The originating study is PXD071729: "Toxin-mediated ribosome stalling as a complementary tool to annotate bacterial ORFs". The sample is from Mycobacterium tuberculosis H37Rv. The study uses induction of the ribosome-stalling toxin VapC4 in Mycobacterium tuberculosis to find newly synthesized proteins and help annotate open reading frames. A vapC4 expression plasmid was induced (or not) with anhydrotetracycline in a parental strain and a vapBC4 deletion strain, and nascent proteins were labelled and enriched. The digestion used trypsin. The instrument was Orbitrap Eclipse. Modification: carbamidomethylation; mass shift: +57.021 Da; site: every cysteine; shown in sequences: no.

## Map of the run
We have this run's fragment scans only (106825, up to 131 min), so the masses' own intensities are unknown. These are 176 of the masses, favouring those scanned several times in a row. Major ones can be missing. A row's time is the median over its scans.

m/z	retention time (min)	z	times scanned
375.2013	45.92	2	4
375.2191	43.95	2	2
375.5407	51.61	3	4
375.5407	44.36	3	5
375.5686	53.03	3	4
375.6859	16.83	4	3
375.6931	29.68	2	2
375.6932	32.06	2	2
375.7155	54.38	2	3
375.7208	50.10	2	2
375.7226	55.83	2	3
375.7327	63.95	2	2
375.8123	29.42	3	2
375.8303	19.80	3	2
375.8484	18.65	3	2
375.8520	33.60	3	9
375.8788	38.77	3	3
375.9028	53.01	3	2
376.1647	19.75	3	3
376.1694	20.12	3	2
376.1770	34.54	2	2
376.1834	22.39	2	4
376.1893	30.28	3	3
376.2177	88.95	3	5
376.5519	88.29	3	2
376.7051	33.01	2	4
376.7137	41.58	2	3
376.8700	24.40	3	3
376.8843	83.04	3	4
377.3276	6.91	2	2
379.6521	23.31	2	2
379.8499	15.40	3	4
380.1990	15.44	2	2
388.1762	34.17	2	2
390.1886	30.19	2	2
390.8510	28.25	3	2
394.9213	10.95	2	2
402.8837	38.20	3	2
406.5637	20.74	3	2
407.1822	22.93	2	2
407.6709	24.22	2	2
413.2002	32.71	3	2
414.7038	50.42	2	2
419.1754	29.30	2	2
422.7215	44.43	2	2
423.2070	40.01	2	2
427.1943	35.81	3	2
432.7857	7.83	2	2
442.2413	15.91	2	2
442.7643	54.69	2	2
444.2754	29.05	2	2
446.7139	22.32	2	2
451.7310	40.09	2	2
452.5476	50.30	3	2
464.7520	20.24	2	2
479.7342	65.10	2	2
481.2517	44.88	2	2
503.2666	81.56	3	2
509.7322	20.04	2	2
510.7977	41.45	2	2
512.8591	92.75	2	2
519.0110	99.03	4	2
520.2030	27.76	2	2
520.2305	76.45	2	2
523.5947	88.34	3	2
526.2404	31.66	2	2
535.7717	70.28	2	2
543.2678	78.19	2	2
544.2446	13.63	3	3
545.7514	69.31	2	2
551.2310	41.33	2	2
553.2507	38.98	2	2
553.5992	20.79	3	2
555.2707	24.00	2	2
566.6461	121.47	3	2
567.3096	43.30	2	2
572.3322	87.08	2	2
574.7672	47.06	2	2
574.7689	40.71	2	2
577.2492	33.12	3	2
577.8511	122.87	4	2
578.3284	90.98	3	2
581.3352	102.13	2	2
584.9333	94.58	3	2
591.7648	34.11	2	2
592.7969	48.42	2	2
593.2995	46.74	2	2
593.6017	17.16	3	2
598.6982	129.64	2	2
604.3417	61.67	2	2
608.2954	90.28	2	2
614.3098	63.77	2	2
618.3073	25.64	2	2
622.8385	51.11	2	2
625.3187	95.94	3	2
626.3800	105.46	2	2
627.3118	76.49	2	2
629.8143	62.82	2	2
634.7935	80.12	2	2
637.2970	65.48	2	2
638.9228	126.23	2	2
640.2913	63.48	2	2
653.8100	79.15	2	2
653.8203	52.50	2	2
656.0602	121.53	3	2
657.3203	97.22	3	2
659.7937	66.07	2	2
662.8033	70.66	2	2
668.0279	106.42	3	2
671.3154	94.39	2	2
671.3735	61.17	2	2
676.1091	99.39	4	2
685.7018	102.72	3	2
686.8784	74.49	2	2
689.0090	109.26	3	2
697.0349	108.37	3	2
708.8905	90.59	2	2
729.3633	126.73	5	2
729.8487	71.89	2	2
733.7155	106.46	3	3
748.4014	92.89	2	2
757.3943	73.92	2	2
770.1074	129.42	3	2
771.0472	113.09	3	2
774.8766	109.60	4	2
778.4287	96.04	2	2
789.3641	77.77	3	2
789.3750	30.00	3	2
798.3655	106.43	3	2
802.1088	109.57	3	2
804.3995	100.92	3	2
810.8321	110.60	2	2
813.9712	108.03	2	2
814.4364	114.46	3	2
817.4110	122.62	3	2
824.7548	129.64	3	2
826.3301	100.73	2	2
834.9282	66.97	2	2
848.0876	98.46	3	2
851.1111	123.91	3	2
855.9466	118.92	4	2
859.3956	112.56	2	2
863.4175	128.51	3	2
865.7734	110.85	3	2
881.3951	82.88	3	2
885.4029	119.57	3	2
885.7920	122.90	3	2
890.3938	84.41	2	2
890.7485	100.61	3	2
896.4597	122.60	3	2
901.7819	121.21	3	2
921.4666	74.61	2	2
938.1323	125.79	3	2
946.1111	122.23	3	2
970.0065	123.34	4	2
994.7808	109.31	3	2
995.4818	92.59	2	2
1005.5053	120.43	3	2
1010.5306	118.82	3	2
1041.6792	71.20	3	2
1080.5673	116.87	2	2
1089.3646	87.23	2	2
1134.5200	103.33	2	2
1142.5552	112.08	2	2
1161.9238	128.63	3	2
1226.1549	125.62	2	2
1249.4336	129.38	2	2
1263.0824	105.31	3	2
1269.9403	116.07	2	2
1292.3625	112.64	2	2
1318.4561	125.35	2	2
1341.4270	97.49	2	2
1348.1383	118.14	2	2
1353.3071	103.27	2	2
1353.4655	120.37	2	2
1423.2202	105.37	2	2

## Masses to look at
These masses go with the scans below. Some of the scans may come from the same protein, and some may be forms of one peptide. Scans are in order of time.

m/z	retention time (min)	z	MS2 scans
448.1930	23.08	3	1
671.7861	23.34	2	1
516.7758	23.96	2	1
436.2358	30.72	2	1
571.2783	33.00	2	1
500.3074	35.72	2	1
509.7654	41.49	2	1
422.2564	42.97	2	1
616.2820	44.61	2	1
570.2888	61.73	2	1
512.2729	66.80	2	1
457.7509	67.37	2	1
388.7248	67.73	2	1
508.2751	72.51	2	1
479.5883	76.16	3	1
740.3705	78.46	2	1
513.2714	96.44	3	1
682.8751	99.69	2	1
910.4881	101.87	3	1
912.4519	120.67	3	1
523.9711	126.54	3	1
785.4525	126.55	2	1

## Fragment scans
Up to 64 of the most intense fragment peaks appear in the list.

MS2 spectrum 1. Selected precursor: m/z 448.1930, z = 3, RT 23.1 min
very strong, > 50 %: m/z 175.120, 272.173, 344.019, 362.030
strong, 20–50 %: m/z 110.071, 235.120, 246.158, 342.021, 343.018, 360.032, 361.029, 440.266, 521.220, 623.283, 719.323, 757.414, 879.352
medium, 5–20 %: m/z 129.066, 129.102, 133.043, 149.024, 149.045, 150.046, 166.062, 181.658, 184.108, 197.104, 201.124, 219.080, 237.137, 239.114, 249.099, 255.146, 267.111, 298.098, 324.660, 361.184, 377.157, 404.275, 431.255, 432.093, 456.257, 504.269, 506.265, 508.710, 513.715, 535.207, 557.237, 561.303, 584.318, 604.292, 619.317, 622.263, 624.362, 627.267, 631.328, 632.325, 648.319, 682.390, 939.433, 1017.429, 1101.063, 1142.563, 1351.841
Hits:
1. AGTPHCPTCGER [confident]
Source protein: UvrABC system protein A (uvrA, P9WQK7)
What each peak is: H immonium (110.071), b2 (129.066), C(cam) immonium (133.043), y1 (175.120), y3 (361.184), y8 2+ (508.710), y4 (521.220), y9 2+ (557.237), y5 (622.263), y11-H2O 2+ (627.267), y6 (719.323), y7 (879.352)

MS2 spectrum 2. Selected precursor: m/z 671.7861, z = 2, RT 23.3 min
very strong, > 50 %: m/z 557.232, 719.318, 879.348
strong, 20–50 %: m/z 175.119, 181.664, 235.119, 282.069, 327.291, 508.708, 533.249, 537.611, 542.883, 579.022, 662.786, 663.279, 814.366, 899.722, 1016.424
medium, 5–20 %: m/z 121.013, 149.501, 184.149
The same neutral mass as scan 1, in a different charge state and at about the same time. Recurring here: scan 1's y1, y6, y7, y8 2+ and y9 2+.
Hits:
1. AGTPHCPTCGER [probable]
Source protein: UvrABC system protein A (uvrA, P9WQK7)
What each peak is: y1 (175.119), PH internal (235.119), y8 2+ (508.708), y9 2+ (557.232), precursor-H2O 2+ (662.786), precursor-NH3 2+ (663.279), y6 (719.318), y7 (879.348)

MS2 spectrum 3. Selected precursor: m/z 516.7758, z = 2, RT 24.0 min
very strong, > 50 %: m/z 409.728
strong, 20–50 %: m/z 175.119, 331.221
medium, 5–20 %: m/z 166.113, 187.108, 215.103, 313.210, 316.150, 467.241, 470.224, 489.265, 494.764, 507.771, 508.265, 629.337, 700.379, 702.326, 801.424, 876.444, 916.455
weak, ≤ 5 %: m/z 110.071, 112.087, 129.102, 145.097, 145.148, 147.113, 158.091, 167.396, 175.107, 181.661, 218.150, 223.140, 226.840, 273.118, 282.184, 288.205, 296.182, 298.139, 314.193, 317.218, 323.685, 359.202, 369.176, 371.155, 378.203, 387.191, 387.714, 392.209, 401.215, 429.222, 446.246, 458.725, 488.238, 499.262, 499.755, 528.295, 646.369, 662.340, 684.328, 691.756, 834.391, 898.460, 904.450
Hits:
1. VDTATVDRR [confident]
Source protein: Elongation factor P (efp, P9WNM3)
What each peak is: R-NH3 immonium (112.087), y1-NH3 (158.091), y1 (175.119), a2 (187.108), b2 (215.103), b3-H2O (298.139), y2-H2O (313.210), y2-NH3 (314.193), b3 (316.150), y5 2+ (323.685), y2 (331.221), y6 2+ (359.202), b4-H2O (369.176), b4 (387.191), y7-NH3 2+ (401.215), y7 2+ (409.728), y3-NH3 (429.222), y3 (446.246), y8-NH3 2+ (458.725), y8 2+ (467.241), b5-H2O (470.224), b5 (488.238), precursor-H2O 2+ (507.771), precursor-NH3 2+ (508.265), y4-NH3 (528.295), y5-NH3 (629.337), y5 (646.369), b7-H2O (684.328), y6-NH3 (700.379), b7 (702.326), y7-NH3 (801.424), y8-NH3 (916.455)

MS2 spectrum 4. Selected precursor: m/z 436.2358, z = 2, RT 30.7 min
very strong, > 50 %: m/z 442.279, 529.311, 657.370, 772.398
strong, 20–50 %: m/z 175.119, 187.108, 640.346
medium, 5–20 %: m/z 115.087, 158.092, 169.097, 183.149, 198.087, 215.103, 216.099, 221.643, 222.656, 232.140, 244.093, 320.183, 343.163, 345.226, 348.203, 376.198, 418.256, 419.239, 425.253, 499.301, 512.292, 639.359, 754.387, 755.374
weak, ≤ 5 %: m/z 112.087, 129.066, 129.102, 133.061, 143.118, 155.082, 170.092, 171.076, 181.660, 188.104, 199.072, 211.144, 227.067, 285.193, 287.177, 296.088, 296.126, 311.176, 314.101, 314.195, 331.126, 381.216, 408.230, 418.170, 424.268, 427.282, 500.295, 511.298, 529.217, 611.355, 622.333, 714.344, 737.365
Hits:
1. VDQSPIGR [confident]
Source protein: UvrABC system protein A (uvrA, P9WQK7)
What each peak is: R-NH3 immonium (112.087), y1-NH3 (158.092), y1 (175.119), PI-CO internal (183.149), a2 (187.108), QS-CO internal (188.104), QS-H2O internal (198.087), PI internal (211.144), b2 (215.103), QS internal (216.099), y4 2+ (221.643), y2 (232.140), DQ internal (244.093), y6-H2O 2+ (320.183), DQS internal (331.126), b3 (343.163), y3 (345.226), y4-H2O (424.268), y4-NH3 (425.253), y4 (442.279), y5-H2O (511.298), y5 (529.311), y6-H2O (639.359), y6-NH3 (640.346), y6 (657.370), y7-H2O (754.387), y7-NH3 (755.374), y7 (772.398)

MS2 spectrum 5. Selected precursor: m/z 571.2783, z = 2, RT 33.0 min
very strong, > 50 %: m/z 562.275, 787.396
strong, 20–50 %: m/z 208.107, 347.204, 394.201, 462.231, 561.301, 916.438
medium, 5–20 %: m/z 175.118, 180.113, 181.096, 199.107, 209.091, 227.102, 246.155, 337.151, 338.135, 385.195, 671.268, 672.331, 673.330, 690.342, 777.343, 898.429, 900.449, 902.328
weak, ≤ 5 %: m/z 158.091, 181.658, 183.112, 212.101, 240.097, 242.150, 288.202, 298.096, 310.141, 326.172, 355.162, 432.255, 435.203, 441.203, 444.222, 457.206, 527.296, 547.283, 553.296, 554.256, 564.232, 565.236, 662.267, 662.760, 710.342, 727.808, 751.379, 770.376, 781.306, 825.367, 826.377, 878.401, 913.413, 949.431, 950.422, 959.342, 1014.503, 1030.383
Hits:
1. QPEPEVDTAR [confident]
Source protein: Probable conserved integral membrane protein (Rv0308, O07235)
What each peak is: y1-NH3 (158.091), y1 (175.118), PE-CO internal (199.107), b2-H2O (208.107), b2-NH3 (209.091), PE internal (227.102), y2 (246.155), PEV internal (326.172), b3-H2O (337.151), b3-NH3 (338.135), y3 (347.204), b3 (355.162), y7-H2O 2+ (385.195), y7 2+ (394.201), y4-H2O (444.222), y4 (462.231), y5 (561.301), precursor-H2O 2+ (562.275), b5-NH3 (564.232), y6-H2O (672.331), y6 (690.342), y7-NH3 (770.376), b7-H2O (777.343), y7 (787.396), y8-H2O (898.429), y8 (916.438), b9-H2O (949.431)

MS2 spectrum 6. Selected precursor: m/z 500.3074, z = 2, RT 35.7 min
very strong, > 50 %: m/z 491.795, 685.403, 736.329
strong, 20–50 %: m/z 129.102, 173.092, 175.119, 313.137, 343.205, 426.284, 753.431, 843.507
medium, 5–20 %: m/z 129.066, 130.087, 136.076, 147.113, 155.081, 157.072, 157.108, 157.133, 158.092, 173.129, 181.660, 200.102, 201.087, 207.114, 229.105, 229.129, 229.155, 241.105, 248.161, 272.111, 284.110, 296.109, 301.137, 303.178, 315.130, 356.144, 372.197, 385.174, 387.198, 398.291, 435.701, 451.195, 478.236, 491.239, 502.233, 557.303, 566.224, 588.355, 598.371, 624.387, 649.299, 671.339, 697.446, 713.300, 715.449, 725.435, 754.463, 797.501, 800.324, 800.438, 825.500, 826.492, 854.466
Hits:
1. RQLTVVGAR [confident]
Source protein: UvrABC system protein A (uvrA, P9WQK7)
What each peak is: y1-H2O (157.108), y1-NH3 (158.092), y1 (175.119), y2-NH3 (229.129), y3 (303.178), precursor-NH3 2+ (491.795), b5 (598.371), b6 (697.446), y7 (715.449), b7 (754.463), a8 (797.501), b8 (825.500), y8-NH3 (826.492), y8 (843.507)

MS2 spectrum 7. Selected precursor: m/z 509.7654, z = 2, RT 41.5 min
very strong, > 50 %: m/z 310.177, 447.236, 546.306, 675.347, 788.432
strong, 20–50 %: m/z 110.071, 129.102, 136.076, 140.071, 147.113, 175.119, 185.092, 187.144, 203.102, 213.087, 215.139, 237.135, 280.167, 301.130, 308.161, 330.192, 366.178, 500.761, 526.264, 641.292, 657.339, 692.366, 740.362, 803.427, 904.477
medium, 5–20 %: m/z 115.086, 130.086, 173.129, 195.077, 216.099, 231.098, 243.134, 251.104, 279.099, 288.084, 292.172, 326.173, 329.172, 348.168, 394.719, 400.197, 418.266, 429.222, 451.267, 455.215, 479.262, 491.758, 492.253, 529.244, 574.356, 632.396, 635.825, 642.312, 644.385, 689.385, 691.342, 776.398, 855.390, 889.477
Hits:
1. ETLEVHYK [confident]
Source protein: UvrABC system protein A (uvrA, P9WQK7)
What each peak is: H immonium (110.071), y1-H2O (129.102), y1-NH3 (130.086), Y immonium (136.076), y1 (147.113), TL-CO internal (187.144), a2 (203.102), b2-H2O (213.087), TL internal (215.139), b2 (231.098), VH internal (237.135), LE internal (243.134), HY internal (301.130), y2 (310.177), b3-H2O (326.173), y5-H2O 2+ (329.172), EVH-H2O internal (348.168), EVH internal (366.178), y6 2+ (394.719), VHY internal (400.197), y3 (447.236), b4-H2O (455.215), LEVH internal (479.262), precursor-H2O 2+ (500.761), EVHY internal (529.244), y4 (546.306), y5-H2O (657.339), y5 (675.347), b6-H2O (691.342), y6 (788.432), y7 (889.477)
Probably co-isolated: YDVDYTSR (2+, m/z 509.73): y1 (175.119), b2 (279.099), y4 (526.264), y5 (641.292), y6 (740.362), y7 (855.390)

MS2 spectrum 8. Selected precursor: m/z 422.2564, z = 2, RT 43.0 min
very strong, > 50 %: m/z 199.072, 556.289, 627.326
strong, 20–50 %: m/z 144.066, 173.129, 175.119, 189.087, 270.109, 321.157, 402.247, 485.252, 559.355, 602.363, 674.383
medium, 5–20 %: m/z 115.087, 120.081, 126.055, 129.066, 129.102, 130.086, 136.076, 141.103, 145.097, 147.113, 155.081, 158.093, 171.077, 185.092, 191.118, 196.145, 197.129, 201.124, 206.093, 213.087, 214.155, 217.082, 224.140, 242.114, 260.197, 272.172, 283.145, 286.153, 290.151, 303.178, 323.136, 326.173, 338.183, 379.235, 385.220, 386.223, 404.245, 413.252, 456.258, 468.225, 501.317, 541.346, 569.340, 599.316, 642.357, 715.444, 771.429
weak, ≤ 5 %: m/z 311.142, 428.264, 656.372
Compared with scan 6, the neutral mass is about 156.10 Da lighter. Recurring here: scan 6's y1, y3 and y7.
Hits:
1. QLTVVGAR [confident]
Source protein: UvrABC system protein A (uvrA, P9WQK7)
What each peak is: y1-NH3 (158.093), y1 (175.119), a2 (214.155), b2-H2O (224.140), y3-NH3 (286.153), y3 (303.178), b3-NH3 (326.173), y4-NH3 (385.220), y4 (402.247), precursor-H2O 2+ (413.252), y5 (501.317), y6 (602.363), y7 (715.444)

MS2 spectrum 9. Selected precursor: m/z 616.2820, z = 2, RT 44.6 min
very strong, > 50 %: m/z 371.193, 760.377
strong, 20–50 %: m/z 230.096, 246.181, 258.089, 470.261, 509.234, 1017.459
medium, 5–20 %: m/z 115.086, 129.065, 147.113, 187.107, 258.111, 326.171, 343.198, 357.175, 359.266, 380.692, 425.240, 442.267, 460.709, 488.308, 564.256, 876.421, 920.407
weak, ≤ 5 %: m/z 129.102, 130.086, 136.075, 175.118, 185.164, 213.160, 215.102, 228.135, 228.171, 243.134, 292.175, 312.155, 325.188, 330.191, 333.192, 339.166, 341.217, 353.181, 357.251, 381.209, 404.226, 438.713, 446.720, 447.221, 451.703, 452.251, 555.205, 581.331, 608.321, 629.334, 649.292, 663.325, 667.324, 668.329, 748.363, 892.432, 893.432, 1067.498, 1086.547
Hits:
1. DVPCPVCAGTR [confident]
Source protein: UvrABC system protein A (uvrA, P9WQK7)
What each peak is: y1 (175.118), a2 (187.107), b2 (215.102), b3 (312.155), y3 (333.192), y7 2+ (380.692), y4 (404.226), y8-H2O 2+ (451.703), y8 2+ (460.709), y9 2+ (509.234), y5 (564.256), y6 (663.325), y7 (760.377), y8 (920.407), y9 (1017.459)

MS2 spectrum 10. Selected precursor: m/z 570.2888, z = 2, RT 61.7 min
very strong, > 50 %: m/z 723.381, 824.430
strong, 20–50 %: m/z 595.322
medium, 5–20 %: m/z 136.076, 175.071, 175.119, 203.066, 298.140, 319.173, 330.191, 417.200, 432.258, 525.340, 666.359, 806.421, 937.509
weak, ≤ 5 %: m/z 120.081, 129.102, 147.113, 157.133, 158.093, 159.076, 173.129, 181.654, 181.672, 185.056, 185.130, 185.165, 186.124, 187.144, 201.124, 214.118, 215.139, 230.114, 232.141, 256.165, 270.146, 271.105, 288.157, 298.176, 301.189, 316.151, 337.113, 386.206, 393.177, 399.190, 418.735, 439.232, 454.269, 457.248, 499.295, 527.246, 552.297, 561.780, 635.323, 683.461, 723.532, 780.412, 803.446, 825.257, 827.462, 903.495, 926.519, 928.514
Hits:
1. DSITGAYLSGR [confident]
Source protein: UvrABC system protein A (uvrA, P9WQK7)
What each peak is: Y immonium (136.076), y1-NH3 (158.093), TG internal (159.076), SI-CO internal (173.129), a2 (175.071), y1 (175.119), b2-H2O (185.056), IT-CO internal (187.144), SI internal (201.124), b2 (203.066), IT internal (215.139), TGA internal (230.114), y2 (232.141), a3 (288.157), b3-H2O (298.140), b3 (316.151), y3 (319.173), TGAY internal (393.177), b4-H2O (399.190), b4 (417.200), y4 (432.258), b6-H2O (527.246), precursor-NH3 2+ (561.780), y5 (595.322), y6 (666.359), y7 (723.381), y8-H2O (806.421), y8 (824.430), y9 (937.509)

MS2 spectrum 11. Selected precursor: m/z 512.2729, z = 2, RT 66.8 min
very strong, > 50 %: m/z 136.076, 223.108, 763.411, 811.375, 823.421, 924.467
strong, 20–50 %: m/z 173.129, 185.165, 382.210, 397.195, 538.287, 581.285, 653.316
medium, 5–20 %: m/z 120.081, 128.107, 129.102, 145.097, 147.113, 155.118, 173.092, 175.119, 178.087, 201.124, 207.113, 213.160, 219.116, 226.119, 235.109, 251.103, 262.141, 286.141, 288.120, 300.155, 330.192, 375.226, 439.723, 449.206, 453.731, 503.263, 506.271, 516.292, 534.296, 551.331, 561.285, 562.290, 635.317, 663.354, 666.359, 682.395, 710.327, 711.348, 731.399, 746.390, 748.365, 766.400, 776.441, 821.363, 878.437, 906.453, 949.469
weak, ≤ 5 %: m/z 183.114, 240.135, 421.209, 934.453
Hits:
1. VTGLDYLDK [confident]
Source protein: UvrABC system protein A (uvrA, P9WQK7)
What each peak is: y1-H2O (129.102), Y immonium (136.076), y1 (147.113), a2 (173.129), b2-H2O (183.114), b2 (201.124), b3-H2O (240.135), y2 (262.141), GLD internal (286.141), y3 (375.226), GLDY internal (449.206), y8-H2O 2+ (453.731), precursor-H2O 2+ (503.263), y4 (538.287), y5 (653.316), y6 (766.400), y7 (823.421), y8-H2O (906.453), y8 (924.467)
Probably co-isolated: SYYATADPDTFRK (3+, m/z 512.24): b2 (251.103), y4 (551.331), y5 (666.359), y6 (763.411), y7 (878.437), y8 (949.469)

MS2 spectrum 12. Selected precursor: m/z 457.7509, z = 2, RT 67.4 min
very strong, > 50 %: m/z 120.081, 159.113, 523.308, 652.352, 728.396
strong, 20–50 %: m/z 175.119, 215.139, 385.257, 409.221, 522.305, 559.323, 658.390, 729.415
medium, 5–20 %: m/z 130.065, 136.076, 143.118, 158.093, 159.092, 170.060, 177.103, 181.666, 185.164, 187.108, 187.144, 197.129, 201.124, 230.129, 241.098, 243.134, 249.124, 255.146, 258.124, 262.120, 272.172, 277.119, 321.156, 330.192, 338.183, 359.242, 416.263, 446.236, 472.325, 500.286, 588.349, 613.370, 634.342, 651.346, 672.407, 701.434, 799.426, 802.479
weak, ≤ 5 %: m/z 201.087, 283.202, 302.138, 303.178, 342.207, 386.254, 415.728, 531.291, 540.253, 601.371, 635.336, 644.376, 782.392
Hits:
1. SVDLDLPR [confident]
Source protein: UvrABC system protein A (uvrA, P9WQK7)
What each peak is: y1-NH3 (158.093), a2 (159.113), y1 (175.119), b2 (187.108), y2-NH3 (255.146), y2 (272.172), b3 (302.138), y3 (385.257), y4 (500.286), y5 (613.370), y6 (728.396)
Probably co-isolated: GGFELAYR (2+, m/z 456.73): b3 (262.120), y2 (338.183), y3 (409.221), y4 (522.305), y5 (651.346)

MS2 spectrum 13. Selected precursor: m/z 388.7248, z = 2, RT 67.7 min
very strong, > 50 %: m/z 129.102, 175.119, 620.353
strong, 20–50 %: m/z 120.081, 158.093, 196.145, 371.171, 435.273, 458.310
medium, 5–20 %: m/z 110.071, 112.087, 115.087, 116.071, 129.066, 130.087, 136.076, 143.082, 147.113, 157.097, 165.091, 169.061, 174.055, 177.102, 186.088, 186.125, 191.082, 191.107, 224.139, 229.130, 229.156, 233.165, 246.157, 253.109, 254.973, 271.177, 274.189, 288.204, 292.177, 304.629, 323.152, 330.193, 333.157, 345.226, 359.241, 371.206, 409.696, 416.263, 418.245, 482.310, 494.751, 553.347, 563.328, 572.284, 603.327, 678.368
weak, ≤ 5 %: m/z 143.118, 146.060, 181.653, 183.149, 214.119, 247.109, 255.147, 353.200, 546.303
Hits:
1. GVGQFLR [confident]
Source protein: Possible SOJ/para-related protein (Rv3213c, O05853)
What each peak is: R-NH3 immonium (112.087), F immonium (120.081), a2 (129.102), b2 (157.097), y1-NH3 (158.093), y1 (175.119), GQ internal (186.088), a3 (186.125), b3 (214.119), y2-NH3 (271.177), y2 (288.204), GQF internal (333.157), y3-NH3 (418.245), y3 (435.273), y4-NH3 (546.303), y4 (563.328), y5-NH3 (603.327), y5 (620.353)

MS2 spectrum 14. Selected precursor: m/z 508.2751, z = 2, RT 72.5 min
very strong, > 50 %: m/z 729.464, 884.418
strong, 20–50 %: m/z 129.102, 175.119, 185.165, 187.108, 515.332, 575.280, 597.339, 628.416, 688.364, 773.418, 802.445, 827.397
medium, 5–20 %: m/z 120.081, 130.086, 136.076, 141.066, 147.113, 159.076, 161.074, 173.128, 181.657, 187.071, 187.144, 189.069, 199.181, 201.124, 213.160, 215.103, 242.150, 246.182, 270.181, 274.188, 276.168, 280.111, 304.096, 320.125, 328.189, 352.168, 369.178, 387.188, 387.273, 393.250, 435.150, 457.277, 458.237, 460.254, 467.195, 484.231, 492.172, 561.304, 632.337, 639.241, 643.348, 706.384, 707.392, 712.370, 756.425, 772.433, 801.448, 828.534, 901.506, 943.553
Hits:
1. DVLLDVADR [confident]
Source protein: Possible SOJ/para-related protein (Rv3213c, O05853)
What each peak is: y1 (175.119), a2 (187.108), b2 (215.103), b3 (328.189), y4 (460.254), y5 (575.280), y6 (688.364), y7 (801.448)
Probably co-isolated: MGDDGFFVK (2+, m/z 508.23): y1 (147.113), b2 (189.069), y2 (246.182), b3 (304.096), y3 (393.250), y5 (597.339), y6 (712.370), y7 (827.397), y8 (884.418)

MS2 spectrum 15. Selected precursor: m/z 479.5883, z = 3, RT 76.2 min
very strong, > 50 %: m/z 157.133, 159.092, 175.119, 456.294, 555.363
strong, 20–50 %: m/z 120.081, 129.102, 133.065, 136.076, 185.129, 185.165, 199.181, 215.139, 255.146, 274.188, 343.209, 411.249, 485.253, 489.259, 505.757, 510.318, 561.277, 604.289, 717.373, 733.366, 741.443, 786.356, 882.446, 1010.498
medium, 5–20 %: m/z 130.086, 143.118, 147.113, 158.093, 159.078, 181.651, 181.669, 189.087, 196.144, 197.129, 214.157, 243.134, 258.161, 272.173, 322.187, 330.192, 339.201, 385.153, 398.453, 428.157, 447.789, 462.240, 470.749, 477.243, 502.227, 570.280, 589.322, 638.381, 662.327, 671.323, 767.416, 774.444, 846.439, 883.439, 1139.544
Hits:
1. AILEGADEQVHVR [confident]
Source protein: UvrABC system protein A (uvrA, P9WQK7)
What each peak is: a2 (157.133), y1-NH3 (158.093), y1 (175.119), b2 (185.129), y2 (274.188), y3 (411.249), y8 2+ (477.243), y9 2+ (505.757), y4 (510.318), y10-H2O 2+ (561.277), y10 2+ (570.280), y5 (638.381), y6 (767.416), y7 (882.446), y9 (1010.498), y10 (1139.544)

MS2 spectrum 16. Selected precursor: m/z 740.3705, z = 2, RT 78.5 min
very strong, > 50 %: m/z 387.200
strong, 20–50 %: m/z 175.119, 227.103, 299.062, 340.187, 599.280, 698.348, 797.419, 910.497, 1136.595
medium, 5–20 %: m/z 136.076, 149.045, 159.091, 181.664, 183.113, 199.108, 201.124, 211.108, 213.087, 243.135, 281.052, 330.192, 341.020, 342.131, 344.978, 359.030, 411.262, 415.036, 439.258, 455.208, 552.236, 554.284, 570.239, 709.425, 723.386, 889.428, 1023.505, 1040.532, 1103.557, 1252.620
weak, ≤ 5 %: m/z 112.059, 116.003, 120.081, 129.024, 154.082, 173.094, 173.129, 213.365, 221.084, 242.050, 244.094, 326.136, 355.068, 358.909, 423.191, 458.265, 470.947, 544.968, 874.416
Hits:
1. EVDPELVVPDPDR [confident]
Source protein: UvrABC system protein A (uvrA, P9WQK7)
What each peak is: y1 (175.119), PE-CO internal (199.108), a2 (201.124), b2-H2O (211.108), DP internal (213.087), PE internal (227.103), EL internal (243.135), b3-H2O (326.136), PEL internal (340.187), DPE internal (342.131), y3 (387.200), b4-H2O (423.191), PELV internal (439.258), b5-H2O (552.236), b5 (570.239), y5 (599.280), y6 (698.348), y7 (797.419), y8 (910.497), y10 (1136.595)

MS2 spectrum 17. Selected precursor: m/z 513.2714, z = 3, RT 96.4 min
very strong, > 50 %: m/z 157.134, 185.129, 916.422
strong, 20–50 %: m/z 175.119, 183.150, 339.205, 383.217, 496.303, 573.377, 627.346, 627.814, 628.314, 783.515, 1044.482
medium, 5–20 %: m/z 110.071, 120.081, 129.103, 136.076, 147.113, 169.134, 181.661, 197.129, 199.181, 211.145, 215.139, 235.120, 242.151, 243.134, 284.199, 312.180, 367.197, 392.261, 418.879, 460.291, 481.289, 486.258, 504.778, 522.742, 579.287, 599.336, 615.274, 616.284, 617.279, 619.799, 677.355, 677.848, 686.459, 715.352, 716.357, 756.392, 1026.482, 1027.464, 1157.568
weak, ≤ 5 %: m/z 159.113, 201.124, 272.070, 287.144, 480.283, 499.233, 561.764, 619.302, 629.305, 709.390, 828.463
Hits:
1. AIVPLQCEMLAHR [confident]
Source protein: Possible SOJ/para-related protein (Rv3213c, O05853)
What each peak is: H immonium (110.071), a2 (157.134), VP-CO internal (169.134), y1 (175.119), PL-CO internal (183.150), b2 (185.129), VP internal (197.129), PL internal (211.145), LQ internal (242.151), b3 (284.199), y2 (312.180), PLQ internal (339.205), y3 (383.217), y10 3+ (418.879), y4 (496.303), y8 2+ (522.742), y9 2+ (579.287), y10-NH3 2+ (619.302), y5 (627.346), y10 2+ (627.814), y10 2+ iso1 (628.314), y11 2+ (677.355), y6 (756.392), y7 (916.422), y8-H2O (1026.482), y8-NH3 (1027.464), y8 (1044.482), y9 (1157.568)
Probably co-isolated: IEPLLATLR (2+, m/z 513.32): y4 (460.291), y5 (573.377), y6 (686.459), y7 (783.515)

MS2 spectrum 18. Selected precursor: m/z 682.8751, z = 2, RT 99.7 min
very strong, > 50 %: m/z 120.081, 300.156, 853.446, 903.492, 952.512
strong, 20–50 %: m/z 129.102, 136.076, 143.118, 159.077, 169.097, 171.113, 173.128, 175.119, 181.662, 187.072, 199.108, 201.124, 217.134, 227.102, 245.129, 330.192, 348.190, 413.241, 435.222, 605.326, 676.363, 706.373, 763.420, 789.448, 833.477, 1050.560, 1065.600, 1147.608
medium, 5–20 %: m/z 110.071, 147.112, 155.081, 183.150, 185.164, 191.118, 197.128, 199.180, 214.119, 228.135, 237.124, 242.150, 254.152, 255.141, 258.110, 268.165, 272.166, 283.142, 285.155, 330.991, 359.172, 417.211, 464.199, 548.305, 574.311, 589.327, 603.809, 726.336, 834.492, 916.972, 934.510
Hits:
1. DALIVFTGLSGSGK [confident]
Source protein: UvrABC system protein A (uvrA, P9WQK7)
What each peak is: F immonium (120.081), y1-H2O (129.102), GL-CO internal (143.118), y1 (147.112), a2 (159.077), GL internal (171.113), LS-CO internal (173.128), b2 (187.072), LS internal (201.124), b3 (300.156), y4 (348.190), b4 (413.241), y5-H2O (417.211), y5 (435.222), y6 (548.305), y7 (605.326), y8 (706.373), y9 (853.446), y10-H2O (934.510), y10 (952.512), y11 (1065.600)

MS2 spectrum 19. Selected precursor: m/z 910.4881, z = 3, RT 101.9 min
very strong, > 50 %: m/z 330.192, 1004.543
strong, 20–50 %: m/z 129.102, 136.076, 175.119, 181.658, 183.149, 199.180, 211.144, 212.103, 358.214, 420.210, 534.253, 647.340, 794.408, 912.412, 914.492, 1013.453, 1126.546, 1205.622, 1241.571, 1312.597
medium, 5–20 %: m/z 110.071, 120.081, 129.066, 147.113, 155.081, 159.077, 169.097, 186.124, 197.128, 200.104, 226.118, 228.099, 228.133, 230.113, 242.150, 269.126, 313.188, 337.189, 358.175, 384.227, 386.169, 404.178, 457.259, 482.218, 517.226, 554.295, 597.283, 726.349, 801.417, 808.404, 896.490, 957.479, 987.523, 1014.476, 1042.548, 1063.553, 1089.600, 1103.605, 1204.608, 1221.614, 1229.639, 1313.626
Hits:
1. SSAGTKPATLQTGAQINVPLFINTGDK [probable]
Source protein: Elongation factor P (efp, P9WNM3)
What each peak is: F immonium (120.081), y1-H2O (129.102), y1 (147.113), AGT-H2O internal (212.103), b3-H2O (228.099), AGT internal (230.113), AQI internal (313.188), QTGA internal (358.175), PLF internal (358.214), GTKP internal (384.227), b5-H2O (386.169), b5 (404.178), y4 (420.210), y5-NH3 (517.226), y5 (534.253), y6 (647.340), y7 (794.408), b9 (801.417), b10-H2O (896.490), b10 (914.492), y9-NH3 (987.523), y9 (1004.543), b11 (1042.548), b22-H2O 2+ (1089.600), y10 (1103.605)

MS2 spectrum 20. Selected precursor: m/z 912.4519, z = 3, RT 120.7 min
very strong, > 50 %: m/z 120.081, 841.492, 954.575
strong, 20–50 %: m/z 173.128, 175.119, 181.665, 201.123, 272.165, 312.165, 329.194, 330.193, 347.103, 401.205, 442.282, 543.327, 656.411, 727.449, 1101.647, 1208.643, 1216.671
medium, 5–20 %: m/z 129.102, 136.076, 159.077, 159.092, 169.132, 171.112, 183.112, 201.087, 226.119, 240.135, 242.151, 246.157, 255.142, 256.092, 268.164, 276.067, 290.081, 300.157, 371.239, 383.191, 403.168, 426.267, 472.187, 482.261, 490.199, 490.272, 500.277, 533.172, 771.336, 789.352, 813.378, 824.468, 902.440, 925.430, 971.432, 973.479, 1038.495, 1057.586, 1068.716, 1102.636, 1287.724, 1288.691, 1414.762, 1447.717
Hits:
1. SIAEVCELSIADCADFLNALTLGPR [confident]
Source protein: UvrABC system protein A (uvrA, P9WQK7)
What each peak is: F immonium (120.081), LG internal (171.112), a2 (173.128), y1 (175.119), b2-H2O (183.112), AE internal (201.087), b2 (201.123), y2-NH3 (255.142), LGP internal (268.164), b3 (272.165), DC internal (276.067), CE internal (290.081), AEV internal (300.157), y3-NH3 (312.165), y3 (329.194), ADC internal (347.103), b4-H2O (383.191), b4 (401.205), CEL internal (403.168), y4 (442.282), b5-H2O (482.261), CELS internal (490.199), b5 (500.277), y5 (543.327), y6 (656.411), y7 (727.449), b7-H2O (771.336), b7 (789.352), y8-NH3 (824.468), y8 (841.492), b8 (902.440), y9 (954.575), y10 (1101.647), y11 (1216.671), y12 (1287.724)

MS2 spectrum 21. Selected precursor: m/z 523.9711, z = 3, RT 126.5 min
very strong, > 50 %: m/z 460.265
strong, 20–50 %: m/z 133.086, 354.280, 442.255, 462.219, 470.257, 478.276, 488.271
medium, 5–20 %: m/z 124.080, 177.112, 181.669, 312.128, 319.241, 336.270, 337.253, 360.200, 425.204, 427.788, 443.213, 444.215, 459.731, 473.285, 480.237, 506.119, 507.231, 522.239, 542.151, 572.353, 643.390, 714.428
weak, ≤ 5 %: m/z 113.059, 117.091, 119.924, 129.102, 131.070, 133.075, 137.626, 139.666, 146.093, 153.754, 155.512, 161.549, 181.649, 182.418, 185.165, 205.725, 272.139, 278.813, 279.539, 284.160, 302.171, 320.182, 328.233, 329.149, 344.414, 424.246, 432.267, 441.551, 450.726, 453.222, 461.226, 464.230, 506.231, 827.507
Hits:
1. STLVNDILAAVLANR [probable]
Source protein: UvrABC system protein A (uvrA, P9WQK7)
What each peak is: y2-NH3 (272.139), b3-H2O (284.160), b3 (302.171), y3 (360.200), y4 (473.285), y5 (572.353), y6 (643.390), y7 (714.428), y8 (827.507)

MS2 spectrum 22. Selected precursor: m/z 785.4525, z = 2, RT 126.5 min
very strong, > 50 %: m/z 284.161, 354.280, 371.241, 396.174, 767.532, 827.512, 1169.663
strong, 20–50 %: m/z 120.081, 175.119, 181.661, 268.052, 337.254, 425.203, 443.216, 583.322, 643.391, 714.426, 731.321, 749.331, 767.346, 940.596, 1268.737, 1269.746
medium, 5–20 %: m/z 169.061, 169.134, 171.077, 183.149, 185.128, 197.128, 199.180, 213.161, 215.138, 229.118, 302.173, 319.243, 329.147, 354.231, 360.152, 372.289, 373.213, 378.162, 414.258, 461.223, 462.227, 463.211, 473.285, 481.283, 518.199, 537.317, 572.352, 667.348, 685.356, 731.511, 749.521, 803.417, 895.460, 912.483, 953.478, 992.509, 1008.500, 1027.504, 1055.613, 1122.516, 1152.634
The same neutral mass as scan 21, at another charge and at about the same time. Shared peaks include that scan's b3, y4, y5, y6, y7 and y8.
Hits:
1. STLVNDILAAVLANR [confident]
Source protein: UvrABC system protein A (uvrA, P9WQK7)
What each peak is: b2-H2O (171.077), y1 (175.119), b3-H2O (284.161), b3 (302.173), VND internal (329.147), y8 2+ (414.258), y4 (473.285), y5 (572.352), y6 (643.391), y7 (714.426), y8 (827.512), y9 (940.596), y10 (1055.613), y11-NH3 (1152.634), y11 (1169.663), y12 (1268.737), y12 iso1 (1269.746)
Probably co-isolated: WVASVEELMNAVDESIPDPVR (3+, m/z 786.05): y3 (371.241), y5 (583.322), y8 (912.483), y9 (1027.504)

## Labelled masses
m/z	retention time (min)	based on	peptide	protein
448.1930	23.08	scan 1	AGTPHCPTCGER	uvrA
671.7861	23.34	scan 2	AGTPHCPTCGER	uvrA
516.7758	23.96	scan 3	VDTATVDRR	efp
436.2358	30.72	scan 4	VDQSPIGR	uvrA
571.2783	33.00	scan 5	QPEPEVDTAR	Probable conserved integral membrane protein (O07235)
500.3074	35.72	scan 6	RQLTVVGAR	uvrA
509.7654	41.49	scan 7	ETLEVHYK	uvrA
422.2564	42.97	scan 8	QLTVVGAR	uvrA
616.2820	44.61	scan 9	DVPCPVCAGTR	uvrA
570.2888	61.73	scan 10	DSITGAYLSGR	uvrA
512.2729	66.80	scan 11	VTGLDYLDK	uvrA
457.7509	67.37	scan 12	SVDLDLPR	uvrA
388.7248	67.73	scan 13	GVGQFLR	Possible SOJ/para-related protein (O05853)
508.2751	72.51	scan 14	DVLLDVADR	Possible SOJ/para-related protein (O05853)
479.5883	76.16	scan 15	AILEGADEQVHVR	uvrA
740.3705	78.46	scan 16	EVDPELVVPDPDR	uvrA
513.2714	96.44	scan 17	AIVPLQCEMLAHR	Possible SOJ/para-related protein (O05853)
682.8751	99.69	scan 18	DALIVFTGLSGSGK	uvrA
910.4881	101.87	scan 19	SSAGTKPATLQTGAQINVPLFINTGDK	efp
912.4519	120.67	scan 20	SIAEVCELSIADCADFLNALTLGPR	uvrA
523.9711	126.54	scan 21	STLVNDILAAVLANR	uvrA
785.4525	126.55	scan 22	STLVNDILAAVLANR	uvrA

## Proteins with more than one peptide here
- Scans 1, 2, 4, 6, 7, 8, 9, 10, 11, 12, 15, 16, 18, 20, 21 and 22: 14 peptides of UvrABC system protein A (uvrA, P9WQK7). These scans cover residues 17-38, 116-127, 293-305, 353-365, 409-419, 441-465, 599-609, 625-633, 661-675, 689-697, 701-708 and 787-794 of its 972 residues.
- Scans 3 and 19: 2 peptides of Elongation factor P (efp, P9WNM3). These scans cover residues 60-68 and 145-171 of its 187 residues.
- Scans 13, 14 and 17: 3 peptides of Possible SOJ/para-related protein (Rv3213c, O05853). These scans cover residues 145-164 and 196-204 of its 266 residues.